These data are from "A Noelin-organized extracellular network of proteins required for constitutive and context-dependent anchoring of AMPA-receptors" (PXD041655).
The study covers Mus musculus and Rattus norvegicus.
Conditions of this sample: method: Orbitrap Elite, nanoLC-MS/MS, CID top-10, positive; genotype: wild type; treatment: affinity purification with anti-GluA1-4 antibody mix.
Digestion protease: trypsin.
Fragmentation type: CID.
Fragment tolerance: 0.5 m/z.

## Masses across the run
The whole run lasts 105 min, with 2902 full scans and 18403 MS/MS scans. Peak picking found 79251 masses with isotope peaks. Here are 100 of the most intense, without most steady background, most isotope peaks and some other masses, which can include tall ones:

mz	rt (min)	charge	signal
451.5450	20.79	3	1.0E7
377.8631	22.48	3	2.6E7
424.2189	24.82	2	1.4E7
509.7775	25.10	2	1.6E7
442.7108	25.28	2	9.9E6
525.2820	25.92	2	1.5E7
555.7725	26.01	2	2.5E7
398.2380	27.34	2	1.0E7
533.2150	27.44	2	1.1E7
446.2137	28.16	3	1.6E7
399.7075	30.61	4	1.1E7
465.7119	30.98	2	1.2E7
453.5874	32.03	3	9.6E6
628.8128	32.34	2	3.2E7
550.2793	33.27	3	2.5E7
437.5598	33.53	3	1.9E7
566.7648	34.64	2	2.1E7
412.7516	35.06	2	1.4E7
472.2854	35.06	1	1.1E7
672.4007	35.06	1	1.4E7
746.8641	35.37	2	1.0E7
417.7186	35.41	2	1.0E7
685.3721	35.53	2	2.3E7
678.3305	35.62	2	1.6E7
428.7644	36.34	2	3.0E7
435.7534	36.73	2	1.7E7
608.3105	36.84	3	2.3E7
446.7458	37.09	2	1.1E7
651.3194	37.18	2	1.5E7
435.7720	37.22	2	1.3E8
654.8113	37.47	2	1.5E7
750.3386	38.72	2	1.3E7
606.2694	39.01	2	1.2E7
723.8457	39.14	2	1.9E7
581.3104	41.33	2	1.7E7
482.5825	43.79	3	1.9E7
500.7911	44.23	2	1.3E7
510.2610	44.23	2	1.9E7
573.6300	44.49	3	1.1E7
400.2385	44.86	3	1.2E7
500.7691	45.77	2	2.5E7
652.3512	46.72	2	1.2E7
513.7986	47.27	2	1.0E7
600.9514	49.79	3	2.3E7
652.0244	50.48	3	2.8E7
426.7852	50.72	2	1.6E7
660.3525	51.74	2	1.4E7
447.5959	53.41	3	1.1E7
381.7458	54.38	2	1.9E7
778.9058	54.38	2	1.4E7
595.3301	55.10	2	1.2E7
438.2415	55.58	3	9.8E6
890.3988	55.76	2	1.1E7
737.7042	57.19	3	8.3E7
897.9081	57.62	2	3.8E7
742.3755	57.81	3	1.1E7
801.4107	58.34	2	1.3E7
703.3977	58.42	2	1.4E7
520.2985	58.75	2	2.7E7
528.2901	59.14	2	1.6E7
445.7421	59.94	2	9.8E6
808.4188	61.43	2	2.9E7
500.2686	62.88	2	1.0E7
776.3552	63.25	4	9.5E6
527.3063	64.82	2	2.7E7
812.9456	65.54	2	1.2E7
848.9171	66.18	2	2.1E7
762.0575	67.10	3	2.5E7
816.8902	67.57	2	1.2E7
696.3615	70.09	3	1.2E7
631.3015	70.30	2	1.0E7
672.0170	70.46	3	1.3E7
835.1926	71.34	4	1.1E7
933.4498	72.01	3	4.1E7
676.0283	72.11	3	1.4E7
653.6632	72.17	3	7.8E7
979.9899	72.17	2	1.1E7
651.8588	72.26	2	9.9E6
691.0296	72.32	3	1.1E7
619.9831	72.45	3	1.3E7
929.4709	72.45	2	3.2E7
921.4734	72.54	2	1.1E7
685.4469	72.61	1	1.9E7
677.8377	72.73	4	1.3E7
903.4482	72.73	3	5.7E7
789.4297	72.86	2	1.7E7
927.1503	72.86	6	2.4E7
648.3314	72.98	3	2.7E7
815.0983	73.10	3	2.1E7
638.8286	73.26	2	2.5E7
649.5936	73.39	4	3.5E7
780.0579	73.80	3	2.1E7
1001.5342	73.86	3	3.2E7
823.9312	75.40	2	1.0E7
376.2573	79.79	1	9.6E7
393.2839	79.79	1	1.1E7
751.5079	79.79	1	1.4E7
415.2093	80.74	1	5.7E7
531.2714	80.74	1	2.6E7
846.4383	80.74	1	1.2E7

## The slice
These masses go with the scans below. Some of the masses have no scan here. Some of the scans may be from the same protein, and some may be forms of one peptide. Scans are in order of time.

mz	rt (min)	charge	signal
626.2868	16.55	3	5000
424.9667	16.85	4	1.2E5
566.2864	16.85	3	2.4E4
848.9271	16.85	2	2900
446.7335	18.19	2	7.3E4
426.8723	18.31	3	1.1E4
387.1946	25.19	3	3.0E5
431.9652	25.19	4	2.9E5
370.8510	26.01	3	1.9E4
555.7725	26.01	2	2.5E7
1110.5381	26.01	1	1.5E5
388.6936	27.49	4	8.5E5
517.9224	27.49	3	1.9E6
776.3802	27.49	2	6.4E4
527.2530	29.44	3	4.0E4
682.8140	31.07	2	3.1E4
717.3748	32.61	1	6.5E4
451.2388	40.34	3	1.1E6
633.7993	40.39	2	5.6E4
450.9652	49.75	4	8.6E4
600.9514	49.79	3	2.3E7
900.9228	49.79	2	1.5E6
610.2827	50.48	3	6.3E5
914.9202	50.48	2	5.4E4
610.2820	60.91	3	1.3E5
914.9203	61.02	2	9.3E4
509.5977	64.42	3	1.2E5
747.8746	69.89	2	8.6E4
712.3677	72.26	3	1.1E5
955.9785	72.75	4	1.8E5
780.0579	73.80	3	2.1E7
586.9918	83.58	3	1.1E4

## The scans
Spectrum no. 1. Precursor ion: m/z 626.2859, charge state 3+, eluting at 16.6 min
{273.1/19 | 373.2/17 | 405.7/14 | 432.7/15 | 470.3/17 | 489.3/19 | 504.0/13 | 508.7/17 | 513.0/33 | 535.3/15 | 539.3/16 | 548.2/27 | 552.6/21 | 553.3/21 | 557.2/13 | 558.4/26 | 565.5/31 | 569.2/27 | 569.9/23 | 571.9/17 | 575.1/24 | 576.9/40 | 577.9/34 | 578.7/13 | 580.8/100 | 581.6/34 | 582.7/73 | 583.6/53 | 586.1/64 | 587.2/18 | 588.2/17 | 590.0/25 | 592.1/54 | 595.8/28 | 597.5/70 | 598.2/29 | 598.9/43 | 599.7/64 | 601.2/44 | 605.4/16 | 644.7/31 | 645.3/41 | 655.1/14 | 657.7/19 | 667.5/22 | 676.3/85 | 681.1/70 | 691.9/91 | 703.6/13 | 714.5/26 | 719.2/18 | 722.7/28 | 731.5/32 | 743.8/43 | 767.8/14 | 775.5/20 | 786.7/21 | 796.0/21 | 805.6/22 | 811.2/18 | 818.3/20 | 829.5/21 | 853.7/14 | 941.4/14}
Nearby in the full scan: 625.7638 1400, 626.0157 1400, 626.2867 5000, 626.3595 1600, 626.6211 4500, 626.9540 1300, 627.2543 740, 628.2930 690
Putative peptide: KAGGTETPSAN(+0.98)GEAGGGESAK, probability 95%
Protein: DnaJ homolog subfamily B member 12 (Dnajb12, Q9QYI4)
Explained peaks: 489.3 = y11^2+ | 548.2 = y6 | 601.2 = b13^2+ | 605.4 = y7 | 645.3 = b7 | 667.5 = y15^2+ | 676.3 = y8 | 811.2 = y18^2+ | 829.5 = b9

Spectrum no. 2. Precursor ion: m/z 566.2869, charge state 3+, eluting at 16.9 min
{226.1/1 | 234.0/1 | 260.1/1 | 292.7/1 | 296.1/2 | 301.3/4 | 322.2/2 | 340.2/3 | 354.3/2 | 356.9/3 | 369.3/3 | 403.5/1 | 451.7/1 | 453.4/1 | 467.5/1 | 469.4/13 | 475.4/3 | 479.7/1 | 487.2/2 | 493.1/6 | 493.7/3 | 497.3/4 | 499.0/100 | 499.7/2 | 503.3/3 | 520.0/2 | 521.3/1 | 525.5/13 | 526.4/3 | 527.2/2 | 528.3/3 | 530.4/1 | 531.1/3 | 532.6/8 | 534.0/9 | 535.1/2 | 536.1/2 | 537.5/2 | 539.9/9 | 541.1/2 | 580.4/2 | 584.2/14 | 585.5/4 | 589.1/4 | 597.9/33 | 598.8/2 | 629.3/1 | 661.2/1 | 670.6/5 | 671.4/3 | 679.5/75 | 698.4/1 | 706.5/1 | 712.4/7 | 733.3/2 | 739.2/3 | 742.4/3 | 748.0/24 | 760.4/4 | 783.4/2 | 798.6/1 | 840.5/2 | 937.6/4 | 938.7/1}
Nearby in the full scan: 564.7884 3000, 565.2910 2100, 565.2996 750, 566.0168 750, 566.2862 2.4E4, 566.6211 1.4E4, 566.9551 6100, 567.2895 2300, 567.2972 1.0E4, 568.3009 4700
Putative peptide: TTHYGSLPQKSQHGR, probability 99%
Protein: Isoform 4 of Myelin basic protein (Mbp, P04370-4) (or a close relative)
Explained peaks: 322.2 = b3-H2O | 340.2 = b3 | 356.9 = y6^2+ | 369.3 = y3 | 469.4 = y8^2+ | 497.3 = y4 | 499.0 = y13^3+ | 503.3 = b4 | 584.2 = y5 | 597.9 = y11^2+ | 679.5 = y12^2+ | 712.4 = y6 | 742.4 = b7-H2O | 748.0 = y13^2+ | 760.4 = b7 | 840.5 = y7 | 937.6 = y8 | 938.7 = y8 isotope

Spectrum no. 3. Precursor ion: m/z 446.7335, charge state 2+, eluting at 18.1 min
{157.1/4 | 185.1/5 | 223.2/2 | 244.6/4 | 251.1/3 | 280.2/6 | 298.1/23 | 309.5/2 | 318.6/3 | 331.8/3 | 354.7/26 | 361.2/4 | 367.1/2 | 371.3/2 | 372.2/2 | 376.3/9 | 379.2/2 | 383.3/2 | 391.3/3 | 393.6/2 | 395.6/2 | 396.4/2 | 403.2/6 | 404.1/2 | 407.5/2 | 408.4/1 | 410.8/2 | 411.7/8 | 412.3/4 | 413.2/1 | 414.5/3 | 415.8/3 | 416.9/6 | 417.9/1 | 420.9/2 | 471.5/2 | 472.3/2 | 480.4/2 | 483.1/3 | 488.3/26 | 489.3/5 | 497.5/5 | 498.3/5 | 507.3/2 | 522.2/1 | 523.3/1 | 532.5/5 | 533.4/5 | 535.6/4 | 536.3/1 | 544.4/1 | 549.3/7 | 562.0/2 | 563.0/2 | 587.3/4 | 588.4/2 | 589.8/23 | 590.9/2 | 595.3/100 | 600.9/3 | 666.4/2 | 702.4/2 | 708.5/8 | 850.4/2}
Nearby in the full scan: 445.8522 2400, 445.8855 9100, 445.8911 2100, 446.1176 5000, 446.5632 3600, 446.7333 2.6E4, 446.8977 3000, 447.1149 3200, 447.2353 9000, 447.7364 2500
Putative peptide: SPLPS(+27.99)HAR, probability 85%
Protein: Isoform 4 of Myelin basic protein (Mbp, P04370-4) (or a close relative)
Explained peaks: 185.1 = b2 | 280.2 = b3-H2O | 298.1 = b3 or y5^2+ | 354.7 = y6^2+ | 403.2 = y7^2+ | 595.3 = y5 | 708.5 = y6

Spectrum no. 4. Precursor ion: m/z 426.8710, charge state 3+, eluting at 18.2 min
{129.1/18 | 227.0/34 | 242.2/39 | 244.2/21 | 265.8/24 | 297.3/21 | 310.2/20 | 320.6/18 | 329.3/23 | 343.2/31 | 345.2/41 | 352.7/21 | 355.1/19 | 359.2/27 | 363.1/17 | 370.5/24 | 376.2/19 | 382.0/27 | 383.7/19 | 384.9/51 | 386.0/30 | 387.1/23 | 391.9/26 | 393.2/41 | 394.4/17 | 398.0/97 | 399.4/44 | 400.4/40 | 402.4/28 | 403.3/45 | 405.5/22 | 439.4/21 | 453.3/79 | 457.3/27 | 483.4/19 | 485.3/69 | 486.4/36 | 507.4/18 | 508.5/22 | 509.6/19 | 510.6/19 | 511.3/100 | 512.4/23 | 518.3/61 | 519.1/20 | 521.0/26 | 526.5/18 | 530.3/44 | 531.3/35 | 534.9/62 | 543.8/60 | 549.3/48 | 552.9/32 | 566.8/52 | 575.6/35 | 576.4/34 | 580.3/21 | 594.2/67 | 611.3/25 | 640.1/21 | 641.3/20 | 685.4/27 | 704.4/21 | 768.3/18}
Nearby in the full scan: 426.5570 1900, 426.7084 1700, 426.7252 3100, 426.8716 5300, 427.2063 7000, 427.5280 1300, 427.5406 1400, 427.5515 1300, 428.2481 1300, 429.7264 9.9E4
Putative peptide: SRPGLC(+71.04)HM(+15.99)YK, probability 90%
Protein: Isoform 4 of Myelin basic protein (Mbp, P04370-4) (or a close relative)
Explained peaks: 129.1 = y1-H2O | 244.2 = b2 | 310.2 = y2 | 343.2 = b6^2+ | 384.9 = y5^2+ | 398.0 = y9^3+ or b4 | 457.3 = y3 | 485.3 = b8^2+ | 511.3 = b5 | 512.4 = b5 isotope | 518.3 = y8^2+ | 566.8 = b9^2+ | 594.2 = y4 | 685.4 = b6 | 768.3 = y5

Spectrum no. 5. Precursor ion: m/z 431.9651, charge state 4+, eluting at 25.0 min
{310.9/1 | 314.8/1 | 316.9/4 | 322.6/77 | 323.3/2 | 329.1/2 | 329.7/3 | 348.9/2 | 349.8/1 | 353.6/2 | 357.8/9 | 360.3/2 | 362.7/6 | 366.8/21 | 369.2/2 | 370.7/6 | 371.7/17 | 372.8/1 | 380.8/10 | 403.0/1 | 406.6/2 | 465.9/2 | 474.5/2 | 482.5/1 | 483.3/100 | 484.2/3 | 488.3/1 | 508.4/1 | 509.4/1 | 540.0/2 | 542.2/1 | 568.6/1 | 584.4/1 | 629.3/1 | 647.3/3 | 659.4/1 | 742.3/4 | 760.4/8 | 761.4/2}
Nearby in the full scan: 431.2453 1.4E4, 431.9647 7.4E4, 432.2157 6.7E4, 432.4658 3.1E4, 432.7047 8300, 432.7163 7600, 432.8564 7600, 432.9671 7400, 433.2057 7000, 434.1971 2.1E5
Against scan 2, the neutral mass is about 27.99 Da heavier. The peaks in common include that scan's b7 and y3. Moved by the same mass, divided by the ion's charge: that scan's y6^2+ to 370.7, y8^2+ to 483.3.
Putative peptide: TTHYGSLPQK(+27.99)SQHGR, probability 70%; else TTHYGSLPQKS(+27.99)QHGR, probability 15%
Protein: Isoform 4 of Myelin basic protein (Mbp, P04370-4) (or a close relative)
Explained peaks under the best match: 322.6 = y8^3+ | 360.3 = y9^3+ | 369.2 = y3 | 370.7 = y6^2+ | 371.7 = b7-H2O^2+ | 380.8 = b7^2+ | 483.3 = y8^2+ | 647.3 = b6 | 742.3 = b7-H2O | 760.4 = b7 | 761.4 = b7 isotope

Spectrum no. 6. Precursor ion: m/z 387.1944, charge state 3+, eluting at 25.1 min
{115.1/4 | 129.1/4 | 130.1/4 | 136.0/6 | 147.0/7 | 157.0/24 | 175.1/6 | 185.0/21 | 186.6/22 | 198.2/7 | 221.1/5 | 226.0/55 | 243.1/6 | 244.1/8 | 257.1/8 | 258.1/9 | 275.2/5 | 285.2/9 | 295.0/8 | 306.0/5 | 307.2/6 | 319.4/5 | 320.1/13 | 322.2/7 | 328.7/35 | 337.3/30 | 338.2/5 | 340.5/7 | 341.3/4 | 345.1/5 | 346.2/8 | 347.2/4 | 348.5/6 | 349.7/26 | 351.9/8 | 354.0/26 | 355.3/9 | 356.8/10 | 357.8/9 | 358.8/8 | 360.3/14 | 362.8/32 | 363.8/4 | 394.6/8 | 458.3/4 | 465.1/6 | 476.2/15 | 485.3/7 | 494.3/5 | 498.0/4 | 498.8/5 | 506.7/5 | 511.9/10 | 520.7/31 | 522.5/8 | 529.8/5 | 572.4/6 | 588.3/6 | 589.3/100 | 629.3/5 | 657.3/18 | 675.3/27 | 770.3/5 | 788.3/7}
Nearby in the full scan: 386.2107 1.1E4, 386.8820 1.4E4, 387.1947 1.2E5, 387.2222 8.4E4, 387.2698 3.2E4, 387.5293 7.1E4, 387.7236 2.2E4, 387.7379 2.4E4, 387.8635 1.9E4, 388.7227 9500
Putative peptide: TT(+27.99)HYGSLPQK, probability 60%; else (+27.99)-TTHYGSLPQK, probability 10%; else TTHYGS(+27.99)LPQK, probability 5%; else T(+27.99)THYGSLPQK, probability 5%
Protein: Isoform 4 of Myelin basic protein (Mbp, P04370-4) (or a close relative)
Explained peaks under the best match: 136.0 = imm Y | 147.0 = y1 | 185.0 = b3^2+ | 186.6 = y3^2+ | 258.1 = y2-NH3 | 275.2 = y2 | 295.0 = b5^2+ | 485.3 = y4 | 520.7 = y9-H2O^2+ | 529.8 = y9^2+ | 572.4 = y5 | 588.3 = b5 | 629.3 = y6 | 657.3 = b6-H2O | 675.3 = b6 | 788.3 = b7

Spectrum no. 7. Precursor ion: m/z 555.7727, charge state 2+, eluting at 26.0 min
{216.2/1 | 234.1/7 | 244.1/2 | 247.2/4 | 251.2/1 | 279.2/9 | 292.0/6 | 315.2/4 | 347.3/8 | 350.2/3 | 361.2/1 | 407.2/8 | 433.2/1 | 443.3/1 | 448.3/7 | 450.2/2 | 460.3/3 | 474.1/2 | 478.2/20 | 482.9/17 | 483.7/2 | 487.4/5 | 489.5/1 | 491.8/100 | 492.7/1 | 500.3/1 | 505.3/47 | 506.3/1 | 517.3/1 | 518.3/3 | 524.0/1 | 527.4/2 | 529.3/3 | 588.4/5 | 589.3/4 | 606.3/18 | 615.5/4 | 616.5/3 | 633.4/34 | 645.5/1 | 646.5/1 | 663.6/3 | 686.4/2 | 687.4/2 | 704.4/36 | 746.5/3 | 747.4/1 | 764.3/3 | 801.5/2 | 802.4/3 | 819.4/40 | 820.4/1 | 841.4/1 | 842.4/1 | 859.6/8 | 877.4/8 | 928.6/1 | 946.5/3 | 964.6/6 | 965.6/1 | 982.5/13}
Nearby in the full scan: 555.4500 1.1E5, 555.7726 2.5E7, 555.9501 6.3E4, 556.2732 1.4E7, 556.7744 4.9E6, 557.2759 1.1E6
Putative peptide: GAYDAQGTLSK, probability 99%
Protein: Isoform 4 of Myelin basic protein (Mbp, P04370-4) (or a close relative)
Explained peaks: 234.1 = y2 | 292.0 = b3 | 347.3 = y3 | 407.2 = b4 | 448.3 = y4 | 460.3 = b5-H2O | 478.2 = b5 | 482.9 = y9-H2O^2+ | 487.4 = y5-H2O | 491.8 = y9^2+ | 505.3 = y5 | 506.3 = y5 isotope | 527.4 = y10^2+ | 588.4 = b6-H2O | 606.3 = b6 | 633.4 = y6 | 687.4 = y7-NH3 | 704.4 = y7 | 746.5 = b8-H2O | 764.3 = b8 | 801.5 = y8-H2O | 802.4 = y8-NH3 | 819.4 = y8 | 820.4 = y8 isotope | 859.6 = b9-H2O | 877.4 = b9 | 946.5 = b10-H2O | 982.5 = y9

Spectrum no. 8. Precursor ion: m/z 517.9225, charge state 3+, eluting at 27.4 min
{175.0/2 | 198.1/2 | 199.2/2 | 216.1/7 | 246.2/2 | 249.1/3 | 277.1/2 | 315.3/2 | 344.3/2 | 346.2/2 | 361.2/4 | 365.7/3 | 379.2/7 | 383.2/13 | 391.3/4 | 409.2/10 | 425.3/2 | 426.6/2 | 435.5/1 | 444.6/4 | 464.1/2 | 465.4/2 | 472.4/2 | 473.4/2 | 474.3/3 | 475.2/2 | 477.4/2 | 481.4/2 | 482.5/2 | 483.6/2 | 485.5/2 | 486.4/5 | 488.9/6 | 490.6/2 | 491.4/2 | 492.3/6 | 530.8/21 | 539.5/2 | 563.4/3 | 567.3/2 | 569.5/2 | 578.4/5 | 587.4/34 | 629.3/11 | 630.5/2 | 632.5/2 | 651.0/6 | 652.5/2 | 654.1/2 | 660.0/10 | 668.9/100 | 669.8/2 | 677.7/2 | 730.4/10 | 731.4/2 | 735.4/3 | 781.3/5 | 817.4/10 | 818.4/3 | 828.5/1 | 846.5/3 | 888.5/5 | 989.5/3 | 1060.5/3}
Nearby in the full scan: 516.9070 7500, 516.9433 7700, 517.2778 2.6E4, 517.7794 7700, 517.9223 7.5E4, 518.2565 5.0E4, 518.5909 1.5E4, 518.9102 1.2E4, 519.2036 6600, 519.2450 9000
Putative peptide: SKYLATASTMDHAR, probability 99%
Protein: Isoform 4 of Myelin basic protein (Mbp, P04370-4) (or a close relative)
Explained peaks: 216.1 = b2 | 315.3 = y5^2+ | 361.2 = b3-H2O | 365.7 = y6^2+ | 379.2 = b3 | 383.2 = y3 | 409.2 = y7^2+ | 474.3 = b4-H2O | 492.3 = b4 | 530.8 = y10^2+ | 563.4 = b5 | 587.4 = y11^2+ | 629.3 = y5 | 654.1 = b12^2+ | 660.0 = y12-H2O^2+ | 668.9 = y12^2+ | 730.4 = y6 | 731.4 = y6 isotope | 735.4 = b7 | 817.4 = y7 | 818.4 = y7 isotope | 888.5 = y8 | 989.5 = y9 | 1060.5 = y10

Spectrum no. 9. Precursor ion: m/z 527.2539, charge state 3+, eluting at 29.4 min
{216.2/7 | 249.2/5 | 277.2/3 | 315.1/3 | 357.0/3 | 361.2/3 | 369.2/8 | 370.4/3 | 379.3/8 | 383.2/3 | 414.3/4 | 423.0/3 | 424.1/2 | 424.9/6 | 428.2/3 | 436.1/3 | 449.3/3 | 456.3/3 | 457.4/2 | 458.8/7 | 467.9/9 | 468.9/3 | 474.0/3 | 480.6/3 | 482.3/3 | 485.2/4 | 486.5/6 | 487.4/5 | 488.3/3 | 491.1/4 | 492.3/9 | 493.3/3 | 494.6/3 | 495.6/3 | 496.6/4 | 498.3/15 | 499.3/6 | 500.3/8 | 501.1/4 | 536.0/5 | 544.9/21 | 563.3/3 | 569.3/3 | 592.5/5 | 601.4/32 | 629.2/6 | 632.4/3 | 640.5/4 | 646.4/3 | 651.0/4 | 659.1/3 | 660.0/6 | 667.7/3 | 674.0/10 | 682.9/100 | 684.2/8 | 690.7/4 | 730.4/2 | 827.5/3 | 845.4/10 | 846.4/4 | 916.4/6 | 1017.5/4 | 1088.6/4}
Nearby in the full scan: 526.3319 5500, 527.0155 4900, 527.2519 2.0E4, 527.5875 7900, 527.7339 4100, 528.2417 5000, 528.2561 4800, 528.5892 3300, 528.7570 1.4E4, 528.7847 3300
Against scan 8, this peptide measures about 27.99 Da heavier. Shared peaks include scan 8's b2, b3, b4, b5, y3, y5 and y6. Moved by the same mass, divided by the ion's charge: scan 8's y7 to 845.4, y8 to 916.4, y9 to 1017.5, y10 to 1088.6, y10^2+ to 544.9.
Putative peptide: SKYLATAS(+27.99)TMDHAR, probability 80%; else SKYLATAST(+27.99)MDHAR, probability 10%
Protein: Isoform 4 of Myelin basic protein (Mbp, P04370-4) (or a close relative)
Explained peaks under the best match: 216.2 = b2 | 361.2 = b3-H2O | 379.3 = b3 | 383.2 = y3 | 458.8 = y8^2+ | 492.3 = b4 | 493.3 = b4 isotope | 498.3 = y4 | 499.3 = y4 isotope | 500.3 = y9-H2O^2+ | 544.9 = y10^2+ | 563.3 = b5 | 601.4 = y11^2+ | 629.2 = y5 | 646.4 = b6-H2O | 674.0 = y12-H2O^2+ | 682.9 = y12^2+ | 730.4 = y6 | 845.4 = y7 | 846.4 = y7 isotope | 916.4 = y8 | 1017.5 = y9 | 1088.6 = y10

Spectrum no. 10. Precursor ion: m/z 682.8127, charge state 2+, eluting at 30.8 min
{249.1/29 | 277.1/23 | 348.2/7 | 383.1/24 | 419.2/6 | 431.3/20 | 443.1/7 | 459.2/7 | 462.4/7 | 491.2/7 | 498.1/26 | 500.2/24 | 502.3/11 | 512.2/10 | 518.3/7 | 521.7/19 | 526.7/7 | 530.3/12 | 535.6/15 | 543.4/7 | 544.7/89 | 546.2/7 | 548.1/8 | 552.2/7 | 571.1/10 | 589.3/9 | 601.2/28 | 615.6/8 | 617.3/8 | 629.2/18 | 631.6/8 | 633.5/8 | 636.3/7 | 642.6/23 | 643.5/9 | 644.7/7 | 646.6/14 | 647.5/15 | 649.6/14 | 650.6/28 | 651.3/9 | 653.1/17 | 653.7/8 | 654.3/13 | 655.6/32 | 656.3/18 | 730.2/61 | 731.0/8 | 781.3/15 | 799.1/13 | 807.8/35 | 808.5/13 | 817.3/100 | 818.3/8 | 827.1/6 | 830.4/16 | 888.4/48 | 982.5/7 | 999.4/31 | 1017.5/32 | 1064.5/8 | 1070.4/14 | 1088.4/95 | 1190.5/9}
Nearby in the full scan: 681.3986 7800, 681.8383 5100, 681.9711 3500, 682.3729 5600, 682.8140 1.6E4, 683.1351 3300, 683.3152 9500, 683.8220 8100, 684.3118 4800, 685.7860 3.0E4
Against scan 8, this peptide measures about 187.13 Da lighter. Recurring here: scan 8's y3, y5, y6, y7 and y8. Moved by the same mass: that scan's b7 to 548.1 (b5 here).
Putative peptide: YLAT(+27.99)ASTMDHAR, probability 90%
Protein: Isoform 4 of Myelin basic protein (Mbp, P04370-4) (or a close relative)
Explained peaks: 249.1 = a2 | 277.1 = b2 | 348.2 = b3 | 383.1 = y3 | 459.2 = b4-H2O | 498.1 = y4 | 500.2 = y9-H2O^2+ | 530.3 = b5-H2O | 544.7 = y10^2+ | 548.1 = b5 | 601.2 = y11^2+ | 617.3 = b6-H2O | 629.2 = y5 | 730.2 = y6 | 817.3 = y7 | 818.3 = y7 isotope | 888.4 = y8 | 982.5 = b9 | 1017.5 = y9 | 1070.4 = y10-H2O | 1088.4 = y10 | 1190.5 = b11

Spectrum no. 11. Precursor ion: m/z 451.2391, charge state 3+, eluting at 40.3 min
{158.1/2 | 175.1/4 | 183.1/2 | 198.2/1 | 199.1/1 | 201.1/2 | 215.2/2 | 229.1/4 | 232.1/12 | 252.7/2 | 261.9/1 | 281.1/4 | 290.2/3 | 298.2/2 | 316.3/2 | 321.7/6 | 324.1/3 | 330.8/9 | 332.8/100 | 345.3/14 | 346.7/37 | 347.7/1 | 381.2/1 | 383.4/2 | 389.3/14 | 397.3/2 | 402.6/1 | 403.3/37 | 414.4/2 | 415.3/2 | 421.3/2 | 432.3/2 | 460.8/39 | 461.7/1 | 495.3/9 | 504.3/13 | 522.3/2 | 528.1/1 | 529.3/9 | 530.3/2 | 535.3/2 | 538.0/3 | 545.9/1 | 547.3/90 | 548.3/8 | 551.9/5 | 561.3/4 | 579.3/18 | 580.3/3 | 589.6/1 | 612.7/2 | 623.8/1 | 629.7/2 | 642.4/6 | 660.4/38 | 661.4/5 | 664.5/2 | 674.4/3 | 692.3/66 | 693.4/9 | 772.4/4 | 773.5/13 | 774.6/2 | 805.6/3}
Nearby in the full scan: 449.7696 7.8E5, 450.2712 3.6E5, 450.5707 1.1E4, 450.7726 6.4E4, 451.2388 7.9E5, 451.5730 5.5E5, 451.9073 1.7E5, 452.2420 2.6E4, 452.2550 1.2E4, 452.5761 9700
Putative peptide: C(+57.02)ALSLFLMAVNI, probability 80%
Protein: E3 ubiquitin-protein ligase UBR4 (Ubr4, A2AN08), if the peptide is right
Explained peaks: 229.1 = y2-NH3 | 232.1 = b2 | 345.3 = y3 | 346.7 = b6^2+ | 403.3 = b7^2+ | 432.3 = b4 | 495.3 = b9-H2O^2+ | 504.3 = b9^2+ | 529.3 = y5-H2O | 547.3 = y5 | 548.3 = y5 isotope | 660.4 = y6 | 661.4 = y6 isotope | 674.4 = b6-H2O | 692.3 = b6 | 693.4 = b6 isotope | 805.6 = b7

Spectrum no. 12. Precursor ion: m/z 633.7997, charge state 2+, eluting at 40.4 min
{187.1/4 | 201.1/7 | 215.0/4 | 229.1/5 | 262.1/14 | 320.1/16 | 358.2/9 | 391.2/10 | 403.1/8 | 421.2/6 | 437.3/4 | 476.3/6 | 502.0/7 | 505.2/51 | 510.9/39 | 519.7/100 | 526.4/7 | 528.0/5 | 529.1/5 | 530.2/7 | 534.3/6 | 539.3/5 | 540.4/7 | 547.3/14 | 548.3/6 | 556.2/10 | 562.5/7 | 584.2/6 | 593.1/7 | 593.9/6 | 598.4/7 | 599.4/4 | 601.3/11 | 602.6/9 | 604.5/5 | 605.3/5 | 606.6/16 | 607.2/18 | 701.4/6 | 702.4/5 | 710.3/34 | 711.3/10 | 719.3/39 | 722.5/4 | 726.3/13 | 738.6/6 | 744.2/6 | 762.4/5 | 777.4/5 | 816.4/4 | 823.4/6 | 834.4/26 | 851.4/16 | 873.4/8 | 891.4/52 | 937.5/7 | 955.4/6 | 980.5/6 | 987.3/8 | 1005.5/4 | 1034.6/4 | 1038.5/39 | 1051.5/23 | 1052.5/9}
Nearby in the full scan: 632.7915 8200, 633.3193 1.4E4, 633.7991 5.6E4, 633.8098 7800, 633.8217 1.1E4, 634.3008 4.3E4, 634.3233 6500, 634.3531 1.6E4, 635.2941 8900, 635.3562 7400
Putative peptide: EVFGDTLNESR, probability 95%
Protein: BTB/POZ domain-containing protein KCTD12 (Kctd12, Q6WVG3) (or a close relative)
Explained peaks: 201.1 = a2 | 229.1 = b2 | 262.1 = y2 | 358.2 = b3-H2O | 391.2 = y3 | 505.2 = y4 | 510.9 = y9-H2O^2+ | 519.7 = y9^2+ | 530.2 = b5-H2O | 601.3 = y5-NH3 | 701.4 = y6-H2O | 719.3 = y6 | 762.4 = b7 | 816.4 = y7-H2O | 834.4 = y7 | 873.4 = y8-H2O | 891.4 = y8 | 987.3 = b9-H2O | 1005.5 = b9 | 1038.5 = y9

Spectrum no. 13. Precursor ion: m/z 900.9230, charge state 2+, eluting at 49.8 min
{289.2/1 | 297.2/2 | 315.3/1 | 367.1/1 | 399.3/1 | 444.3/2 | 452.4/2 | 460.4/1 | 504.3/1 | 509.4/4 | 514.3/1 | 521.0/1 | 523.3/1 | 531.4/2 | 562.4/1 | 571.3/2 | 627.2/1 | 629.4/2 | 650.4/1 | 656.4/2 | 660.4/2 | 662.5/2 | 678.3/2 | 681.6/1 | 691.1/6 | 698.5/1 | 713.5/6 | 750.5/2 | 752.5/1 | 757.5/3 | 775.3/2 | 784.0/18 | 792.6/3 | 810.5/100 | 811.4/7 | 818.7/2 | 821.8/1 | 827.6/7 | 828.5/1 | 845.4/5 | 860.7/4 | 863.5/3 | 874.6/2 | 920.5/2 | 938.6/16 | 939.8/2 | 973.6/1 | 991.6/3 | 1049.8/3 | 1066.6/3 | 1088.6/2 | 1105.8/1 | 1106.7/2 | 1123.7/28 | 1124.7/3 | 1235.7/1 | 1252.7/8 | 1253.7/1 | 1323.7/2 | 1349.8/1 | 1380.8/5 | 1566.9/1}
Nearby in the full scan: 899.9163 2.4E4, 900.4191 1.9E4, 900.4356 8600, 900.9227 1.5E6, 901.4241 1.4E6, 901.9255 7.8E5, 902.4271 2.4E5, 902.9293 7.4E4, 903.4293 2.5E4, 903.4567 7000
Putative peptide: FSWGAEGQKPGFGYGGR, probability 99%
Protein: Isoform 4 of Myelin basic protein (Mbp, P04370-4) (or a close relative)
Explained peaks: 452.4 = y4 | 509.4 = y5 | 531.4 = b5-H2O | 656.4 = y6 | 660.4 = b6-H2O | 678.3 = b6 | 691.1 = y14^2+ | 713.5 = y7 | 784.0 = y15^2+ | 810.5 = y8 | 811.4 = y8 isotope | 818.7 = y16-H2O^2+ | 827.6 = y16^2+ | 845.4 = b8-H2O | 863.5 = b8 | 920.5 = y9-H2O | 938.6 = y9 | 991.6 = b9 | 1066.6 = y10 | 1088.6 = b10 | 1106.7 = y11-NH3 | 1123.7 = y11 | 1124.7 = y11 isotope | 1252.7 = y12 | 1253.7 = y12 isotope | 1323.7 = y13 | 1380.8 = y14

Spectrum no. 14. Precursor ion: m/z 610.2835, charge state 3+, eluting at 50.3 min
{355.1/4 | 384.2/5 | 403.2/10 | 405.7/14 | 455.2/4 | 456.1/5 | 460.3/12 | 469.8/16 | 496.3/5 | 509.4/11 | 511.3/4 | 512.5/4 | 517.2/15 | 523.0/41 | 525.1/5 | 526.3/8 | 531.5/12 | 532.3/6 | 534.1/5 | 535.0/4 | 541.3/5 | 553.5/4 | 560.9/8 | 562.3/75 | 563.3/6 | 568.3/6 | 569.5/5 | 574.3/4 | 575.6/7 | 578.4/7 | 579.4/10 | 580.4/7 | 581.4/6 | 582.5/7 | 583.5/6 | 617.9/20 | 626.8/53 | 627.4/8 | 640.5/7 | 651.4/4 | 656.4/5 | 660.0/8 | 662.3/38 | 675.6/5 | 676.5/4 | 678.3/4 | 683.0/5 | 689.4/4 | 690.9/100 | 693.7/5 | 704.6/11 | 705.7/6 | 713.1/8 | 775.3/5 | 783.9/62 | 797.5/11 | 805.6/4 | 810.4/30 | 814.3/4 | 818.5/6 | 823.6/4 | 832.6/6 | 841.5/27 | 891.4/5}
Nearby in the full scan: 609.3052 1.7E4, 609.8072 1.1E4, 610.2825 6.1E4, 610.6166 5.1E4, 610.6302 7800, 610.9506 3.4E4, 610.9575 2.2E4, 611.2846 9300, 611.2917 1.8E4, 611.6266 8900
Relative to scan 13, the neutral mass is about 28.00 Da heavier. Shared peaks include scan 13's y5, y6, y8, y14^2+ and y15^2+. Shifted by that mass, divided by the ion's charge: that scan's b8 to 891.4, y16^2+ to 841.5.
Putative peptide: FS(+27.99)WGAEGQKPGFGYGGR, probability 85%
Protein: Isoform 4 of Myelin basic protein (Mbp, P04370-4) (or a close relative)
Explained peaks: 405.7 = y8^2+ | 469.8 = y9^2+ | 509.4 = y5 | 523.0 = y15^3+ | 562.3 = y11^2+ | 617.9 = y12-H2O^2+ | 626.8 = y12^2+ | 656.4 = y6 | 662.3 = y13^2+ | 690.9 = y14^2+ | 783.9 = y15^2+ | 810.4 = y8 | 841.5 = y16^2+ | 891.4 = b8

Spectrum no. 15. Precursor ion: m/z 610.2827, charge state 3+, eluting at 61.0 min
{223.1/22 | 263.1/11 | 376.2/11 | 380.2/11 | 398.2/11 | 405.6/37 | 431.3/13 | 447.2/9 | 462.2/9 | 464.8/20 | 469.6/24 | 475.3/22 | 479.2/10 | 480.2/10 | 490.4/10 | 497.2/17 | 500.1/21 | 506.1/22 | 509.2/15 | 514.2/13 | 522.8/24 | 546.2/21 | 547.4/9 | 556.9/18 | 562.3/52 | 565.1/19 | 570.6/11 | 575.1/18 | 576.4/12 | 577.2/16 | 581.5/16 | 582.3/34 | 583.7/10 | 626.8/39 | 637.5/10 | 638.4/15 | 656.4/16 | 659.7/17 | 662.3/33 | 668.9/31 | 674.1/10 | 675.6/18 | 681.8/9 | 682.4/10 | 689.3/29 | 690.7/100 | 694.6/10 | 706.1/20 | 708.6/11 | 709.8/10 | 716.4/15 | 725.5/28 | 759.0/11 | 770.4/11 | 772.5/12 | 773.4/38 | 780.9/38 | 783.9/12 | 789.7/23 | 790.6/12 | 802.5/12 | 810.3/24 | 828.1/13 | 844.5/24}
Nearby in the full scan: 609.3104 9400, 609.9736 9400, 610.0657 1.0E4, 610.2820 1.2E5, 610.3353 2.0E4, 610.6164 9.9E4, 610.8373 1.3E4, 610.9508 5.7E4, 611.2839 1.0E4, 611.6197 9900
Same precursor as scan 14, but 11 min later. A modification may sit on another residue here, which would move the fragments between the two sites. Shared peaks include scan 14's y8, y8^2+, y9^2+, y11^2+, y12^2+, y13^2+, y14^2+ and y15^2+.
Putative peptide: (+27.99)-FSWGAEGQKPGFGYGGR, probability 55%; else FS(+27.99)WGAEGQKPGFGYGGR, probability 30%
Protein: Isoform 4 of Myelin basic protein (Mbp, P04370-4) (or a close relative)
Explained peaks under the best match: 263.1 = b2 | 405.6 = y8^2+ | 469.6 = y9^2+ | 506.1 = b4 | 509.2 = y5 | 562.3 = y11^2+ | 577.2 = b5 | 626.8 = y12^2+ | 656.4 = y6 | 662.3 = y13^2+ | 689.3 = b13^2+ | 690.7 = y14^2+ | 706.1 = b6 | 783.9 = y15^2+ | 810.3 = y8 | 828.1 = b16^2+

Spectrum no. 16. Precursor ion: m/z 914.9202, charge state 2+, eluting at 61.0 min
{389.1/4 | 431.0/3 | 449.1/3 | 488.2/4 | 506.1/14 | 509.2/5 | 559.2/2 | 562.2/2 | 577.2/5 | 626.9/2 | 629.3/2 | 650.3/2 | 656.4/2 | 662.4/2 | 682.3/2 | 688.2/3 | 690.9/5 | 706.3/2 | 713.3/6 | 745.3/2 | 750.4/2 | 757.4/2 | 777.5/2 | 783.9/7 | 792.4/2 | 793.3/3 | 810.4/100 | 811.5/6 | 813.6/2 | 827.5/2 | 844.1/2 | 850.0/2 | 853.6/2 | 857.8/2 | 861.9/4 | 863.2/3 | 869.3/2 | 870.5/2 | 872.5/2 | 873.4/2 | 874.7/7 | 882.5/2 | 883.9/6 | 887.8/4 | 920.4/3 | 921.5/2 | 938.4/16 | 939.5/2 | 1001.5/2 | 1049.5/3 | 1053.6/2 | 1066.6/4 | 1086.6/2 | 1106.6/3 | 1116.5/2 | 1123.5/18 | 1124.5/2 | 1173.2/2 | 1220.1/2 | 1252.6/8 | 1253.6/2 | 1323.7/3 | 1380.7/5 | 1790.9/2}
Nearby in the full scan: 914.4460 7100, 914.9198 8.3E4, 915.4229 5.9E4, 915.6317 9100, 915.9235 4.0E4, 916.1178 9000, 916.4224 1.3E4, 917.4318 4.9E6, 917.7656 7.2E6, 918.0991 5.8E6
Same neutral mass as scan 14, in a different charge state, but 11 min later. A modification may sit on another residue here, which would move the fragments between the two sites. Recurring here: that scan's y5, y6, y8, y11^2+, y12^2+, y14^2+ and y15^2+.
Putative peptide: (+27.99)-FSWGAEGQKPGFGYGGR, probability 75%; else FS(+27.99)WGAEGQKPGFGYGGR, probability 10%
Protein: Isoform 4 of Myelin basic protein (Mbp, P04370-4) (or a close relative)
Explained peaks under the best match: 431.0 = b3-H2O | 449.1 = b3 | 488.2 = b4-H2O | 506.1 = b4 | 509.2 = y5 | 562.2 = y11^2+ | 577.2 = b5 | 626.9 = y12^2+ | 656.4 = y6 | 688.2 = b6-H2O | 690.9 = y14^2+ | 713.3 = y7 | 783.9 = y15^2+ | 793.3 = y8-NH3 | 810.4 = y8 | 811.5 = y8 isotope | 827.5 = y16^2+ | 863.2 = a8 | 873.4 = b8-H2O | 920.4 = y9-H2O | 921.5 = y9-H2O isotope | 938.4 = y9 | 939.5 = y9 isotope | 1001.5 = b9-H2O | 1049.5 = y10-NH3 | 1066.6 = y10 | 1106.6 = y11-NH3 | 1116.5 = b10 | 1123.5 = y11 | 1124.5 = y11 isotope | 1252.6 = y12 | 1253.6 = y12 isotope | 1380.7 = y14

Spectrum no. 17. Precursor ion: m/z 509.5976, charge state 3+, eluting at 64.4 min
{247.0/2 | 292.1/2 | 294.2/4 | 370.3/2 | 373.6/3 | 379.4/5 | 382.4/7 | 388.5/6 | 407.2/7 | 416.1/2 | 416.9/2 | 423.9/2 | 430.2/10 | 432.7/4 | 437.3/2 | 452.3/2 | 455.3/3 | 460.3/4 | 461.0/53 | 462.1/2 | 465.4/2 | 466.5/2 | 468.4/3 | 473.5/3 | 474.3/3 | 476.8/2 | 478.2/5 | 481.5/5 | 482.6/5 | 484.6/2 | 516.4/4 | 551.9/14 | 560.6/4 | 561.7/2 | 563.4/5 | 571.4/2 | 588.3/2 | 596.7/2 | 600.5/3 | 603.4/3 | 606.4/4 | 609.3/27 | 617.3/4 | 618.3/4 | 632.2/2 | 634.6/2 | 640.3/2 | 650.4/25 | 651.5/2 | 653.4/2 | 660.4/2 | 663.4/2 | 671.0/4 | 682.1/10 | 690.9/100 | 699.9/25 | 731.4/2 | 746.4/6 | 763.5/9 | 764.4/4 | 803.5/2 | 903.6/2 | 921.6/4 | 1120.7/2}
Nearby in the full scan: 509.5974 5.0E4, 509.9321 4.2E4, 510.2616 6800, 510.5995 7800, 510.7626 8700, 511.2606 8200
Against scan 7, this peptide measures about 416.24 Da heavier. Shared peaks include scan 7's b3, b5 and b6. Moved by the same mass, divided by the ion's charge: scan 7's y2 to 650.4 (y5 here), y3 to 763.5 (y6 here), y5 to 921.6 (y8 here), y9^2+ to 699.9 (y12^2+ here).
Putative peptide: GAYDAQGTLSK(+27.99)IFK, probability 75%; else GAYDAQGTLS(+27.99)KIFK, probability 10%
Protein: Isoform 4 of Myelin basic protein (Mbp, P04370-4) (or a close relative)
Explained peaks under the best match: 292.1 = b3 | 294.2 = y2 | 430.2 = b9-H2O^2+ | 460.3 = b5-H2O | 461.0 = y8^2+ or y12-H2O^3+ | 478.2 = b5 | 551.9 = b11-H2O^2+ or y10-H2O^2+ | 563.4 = y4 | 588.3 = b6-H2O | 606.4 = b6 | 617.3 = b12^2+ | 618.3 = y11^2+ | 650.4 = y5 | 651.5 = y5 isotope | 682.1 = b13-H2O^2+ | 690.9 = b13^2+ | 699.9 = y12^2+ | 763.5 = y6 | 921.6 = y8

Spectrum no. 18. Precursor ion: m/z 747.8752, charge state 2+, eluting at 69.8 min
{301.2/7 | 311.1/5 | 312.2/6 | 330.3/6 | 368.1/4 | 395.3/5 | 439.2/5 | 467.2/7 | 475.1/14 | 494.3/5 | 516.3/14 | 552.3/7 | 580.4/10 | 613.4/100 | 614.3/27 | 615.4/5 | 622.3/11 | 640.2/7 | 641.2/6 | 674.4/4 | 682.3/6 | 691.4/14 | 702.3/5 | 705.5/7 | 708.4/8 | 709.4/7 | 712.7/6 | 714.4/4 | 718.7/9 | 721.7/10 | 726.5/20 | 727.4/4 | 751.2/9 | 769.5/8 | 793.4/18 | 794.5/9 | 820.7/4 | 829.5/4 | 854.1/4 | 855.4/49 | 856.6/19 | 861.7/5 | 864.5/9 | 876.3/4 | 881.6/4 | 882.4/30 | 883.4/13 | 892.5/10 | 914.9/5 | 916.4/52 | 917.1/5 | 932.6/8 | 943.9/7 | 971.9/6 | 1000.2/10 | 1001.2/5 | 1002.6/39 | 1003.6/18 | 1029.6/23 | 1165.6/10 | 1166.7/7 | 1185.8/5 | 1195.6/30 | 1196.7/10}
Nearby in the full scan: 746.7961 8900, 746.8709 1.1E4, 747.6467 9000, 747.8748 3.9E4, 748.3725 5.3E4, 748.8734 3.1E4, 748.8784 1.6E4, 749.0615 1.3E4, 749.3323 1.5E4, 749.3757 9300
Putative peptide: EAEYFELPELVR, probability 99%
Protein: BTB/POZ domain-containing protein KCTD12 (Kctd12, Q6WVG3)
Explained peaks: 312.2 = b3-H2O | 330.3 = b3 | 475.1 = b4-H2O | 516.3 = y4 | 613.4 = y5 | 614.3 = y5 isotope | 622.3 = b5-H2O | 640.2 = b5 | 708.4 = y6-H2O | 726.5 = y6 | 727.4 = y6 isotope | 855.4 = y7 | 856.6 = y7 isotope | 882.4 = b7 | 883.4 = b7 isotope | 1002.6 = y8 | 1003.6 = y8 isotope | 1165.6 = y9 | 1166.7 = y9 isotope

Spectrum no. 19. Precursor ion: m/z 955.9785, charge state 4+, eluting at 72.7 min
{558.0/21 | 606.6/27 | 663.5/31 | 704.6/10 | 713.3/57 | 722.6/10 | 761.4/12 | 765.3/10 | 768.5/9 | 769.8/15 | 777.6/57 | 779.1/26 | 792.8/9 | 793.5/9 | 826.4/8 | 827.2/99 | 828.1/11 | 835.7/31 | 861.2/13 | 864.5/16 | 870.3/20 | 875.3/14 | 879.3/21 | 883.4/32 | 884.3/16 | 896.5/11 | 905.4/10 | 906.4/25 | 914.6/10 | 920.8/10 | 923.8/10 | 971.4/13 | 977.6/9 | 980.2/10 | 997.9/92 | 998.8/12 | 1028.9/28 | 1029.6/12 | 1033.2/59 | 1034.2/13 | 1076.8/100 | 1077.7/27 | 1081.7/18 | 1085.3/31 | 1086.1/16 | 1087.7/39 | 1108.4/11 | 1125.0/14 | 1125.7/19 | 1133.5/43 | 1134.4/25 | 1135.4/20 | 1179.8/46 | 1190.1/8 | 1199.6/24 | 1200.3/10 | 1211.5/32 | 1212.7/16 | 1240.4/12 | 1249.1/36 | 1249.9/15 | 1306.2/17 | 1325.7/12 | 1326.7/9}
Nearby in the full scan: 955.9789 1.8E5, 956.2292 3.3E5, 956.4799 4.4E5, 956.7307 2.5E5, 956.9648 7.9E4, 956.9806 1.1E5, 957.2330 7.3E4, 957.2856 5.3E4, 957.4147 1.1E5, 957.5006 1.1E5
Putative peptide: EGVYITEEIHNTGLLSALDLVEVNPHLATSEEEAK, probability 99%
Protein: Arginase-2, mitochondrial (Arg2, O08691)
Explained peaks: 558.0 = y10^2+ | 663.5 = y12^2+ or b6 | 722.6 = b13^2+ | 777.6 = y14^2+ | 779.1 = b14^2+ | 827.2 = y15^2+ | 835.7 = b15^2+ | 864.5 = y8 | 883.4 = y16^2+ | 914.6 = b17^2+ | 971.4 = b18^2+ | 977.6 = y9 | 997.9 = y18^2+ | 1033.2 = y19^2+ | 1076.8 = y20^2+ | 1085.3 = b20^2+ | 1087.7 = y30^3+ | 1133.5 = y21^2+ | 1190.1 = y22^2+ or b22-H2O^2+ | 1211.5 = y11 | 1212.7 = y11 isotope | 1249.1 = b23^2+ | 1325.7 = y12 or y25^2+

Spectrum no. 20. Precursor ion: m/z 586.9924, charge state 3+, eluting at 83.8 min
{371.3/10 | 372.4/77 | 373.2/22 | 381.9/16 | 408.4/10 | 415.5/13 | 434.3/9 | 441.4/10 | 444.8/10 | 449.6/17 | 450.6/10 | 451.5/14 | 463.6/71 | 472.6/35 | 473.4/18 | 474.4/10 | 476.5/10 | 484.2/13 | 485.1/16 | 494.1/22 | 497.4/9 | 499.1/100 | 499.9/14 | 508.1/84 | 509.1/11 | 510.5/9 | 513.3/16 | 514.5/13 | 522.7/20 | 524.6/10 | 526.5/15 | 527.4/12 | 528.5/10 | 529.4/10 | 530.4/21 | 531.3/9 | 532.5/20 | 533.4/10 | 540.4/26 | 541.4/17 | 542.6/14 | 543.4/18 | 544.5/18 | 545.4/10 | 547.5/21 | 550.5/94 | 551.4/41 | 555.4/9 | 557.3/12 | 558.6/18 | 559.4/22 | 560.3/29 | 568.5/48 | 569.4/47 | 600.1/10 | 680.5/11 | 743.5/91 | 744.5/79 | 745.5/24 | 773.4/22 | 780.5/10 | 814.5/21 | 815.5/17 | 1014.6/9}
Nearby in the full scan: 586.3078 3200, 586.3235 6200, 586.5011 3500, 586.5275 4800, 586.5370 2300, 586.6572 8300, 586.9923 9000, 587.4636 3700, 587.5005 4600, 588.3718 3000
Putative peptide: FADAIILAQAGDAELLK, probability 40%
Protein: Protein transport protein Sec31B (Sec31b, Q3TZ89), if the peptide is right
Explained peaks: 408.4 = b8^2+ | 463.6 = b9-H2O^2+ | 472.6 = b9^2+ or y9^2+ | 508.1 = b10^2+ or y10^2+ | 1014.6 = b10

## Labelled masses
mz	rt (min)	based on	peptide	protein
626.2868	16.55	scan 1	KAGGTETPSAN(+0.98)GEAGGGESAK	Dnajb12
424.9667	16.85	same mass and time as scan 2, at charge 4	TTHYGSLPQKSQHGR	Mbp (or a close relative)
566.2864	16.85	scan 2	TTHYGSLPQKSQHGR	Mbp (or a close relative)
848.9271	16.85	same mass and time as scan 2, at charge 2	TTHYGSLPQKSQHGR	Mbp (or a close relative)
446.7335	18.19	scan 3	SPLPS(+27.99)HAR	Mbp (or a close relative)
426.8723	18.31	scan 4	SRPGLC(+71.04)HM(+15.99)YK	Mbp (or a close relative)
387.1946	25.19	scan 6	TT(+27.99)HYGSLPQK (site uncertain)	Mbp (or a close relative)
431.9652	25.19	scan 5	TTHYGSLPQK(+27.99)SQHGR (site uncertain)	Mbp (or a close relative)
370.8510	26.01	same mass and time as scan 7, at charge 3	GAYDAQGTLSK	Mbp (or a close relative)
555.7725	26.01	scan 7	GAYDAQGTLSK	Mbp (or a close relative)
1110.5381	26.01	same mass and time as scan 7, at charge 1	GAYDAQGTLSK	Mbp (or a close relative)
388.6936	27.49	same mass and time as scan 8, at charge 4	SKYLATASTMDHAR	Mbp (or a close relative)
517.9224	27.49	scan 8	SKYLATASTMDHAR	Mbp (or a close relative)
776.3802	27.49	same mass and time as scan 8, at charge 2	SKYLATASTMDHAR	Mbp (or a close relative)
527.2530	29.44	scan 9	SKYLATAS(+27.99)TMDHAR (site uncertain)	Mbp (or a close relative)
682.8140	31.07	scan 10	YLAT(+27.99)ASTMDHAR	Mbp (or a close relative)
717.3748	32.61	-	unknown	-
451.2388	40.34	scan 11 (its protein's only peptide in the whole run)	C(+57.02)ALSLFLMAVNI (uncertain)	Ubr4, if the peptide is right (rests on one peptide)
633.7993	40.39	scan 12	EVFGDTLNESR	Kctd12 (or a close relative)
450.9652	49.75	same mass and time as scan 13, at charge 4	FSWGAEGQKPGFGYGGR	Mbp (or a close relative)
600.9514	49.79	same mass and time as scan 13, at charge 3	FSWGAEGQKPGFGYGGR	Mbp (or a close relative)
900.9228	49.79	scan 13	FSWGAEGQKPGFGYGGR	Mbp (or a close relative)
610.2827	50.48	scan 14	FS(+27.99)WGAEGQKPGFGYGGR	Mbp (or a close relative)
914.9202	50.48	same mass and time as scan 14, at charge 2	FS(+27.99)WGAEGQKPGFGYGGR	Mbp (or a close relative)
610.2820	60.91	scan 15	(+27.99)-FSWGAEGQKPGFGYGGR (site uncertain)	Mbp (or a close relative)
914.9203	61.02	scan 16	(+27.99)-FSWGAEGQKPGFGYGGR (site uncertain)	Mbp (or a close relative)
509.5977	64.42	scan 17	GAYDAQGTLSK(+27.99)IFK (site uncertain)	Mbp (or a close relative)
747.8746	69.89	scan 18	EAEYFELPELVR	Kctd12
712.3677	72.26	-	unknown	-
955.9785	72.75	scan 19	EGVYITEEIHNTGLLSALDLVEVNPHLATSEEEAK	Arg2
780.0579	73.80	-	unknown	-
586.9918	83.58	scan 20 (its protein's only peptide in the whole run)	FADAIILAQAGDAELLK (only a guess)	Sec31b, if the peptide is right (rests on one peptide)

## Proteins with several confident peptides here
- Scans 2, 3, 4, 5, 6, 7, 8, 9, 10, 13, 14, 15, 16 and 17: 9 peptides of Isoform 4 of Myelin basic protein (Mbp, P04370-4). These scans cover residues 11-24, 66-83, 89-103, 138-154 and 167-180 of its 195 residues. Each could also come from a close relative.
- Scans 12 and 18: 2 peptides of BTB/POZ domain-containing protein KCTD12 (Kctd12, Q6WVG3). These scans cover residues 116-127 and 249-259 of its 327 residues. 1 of the peptides could also come from a close relative.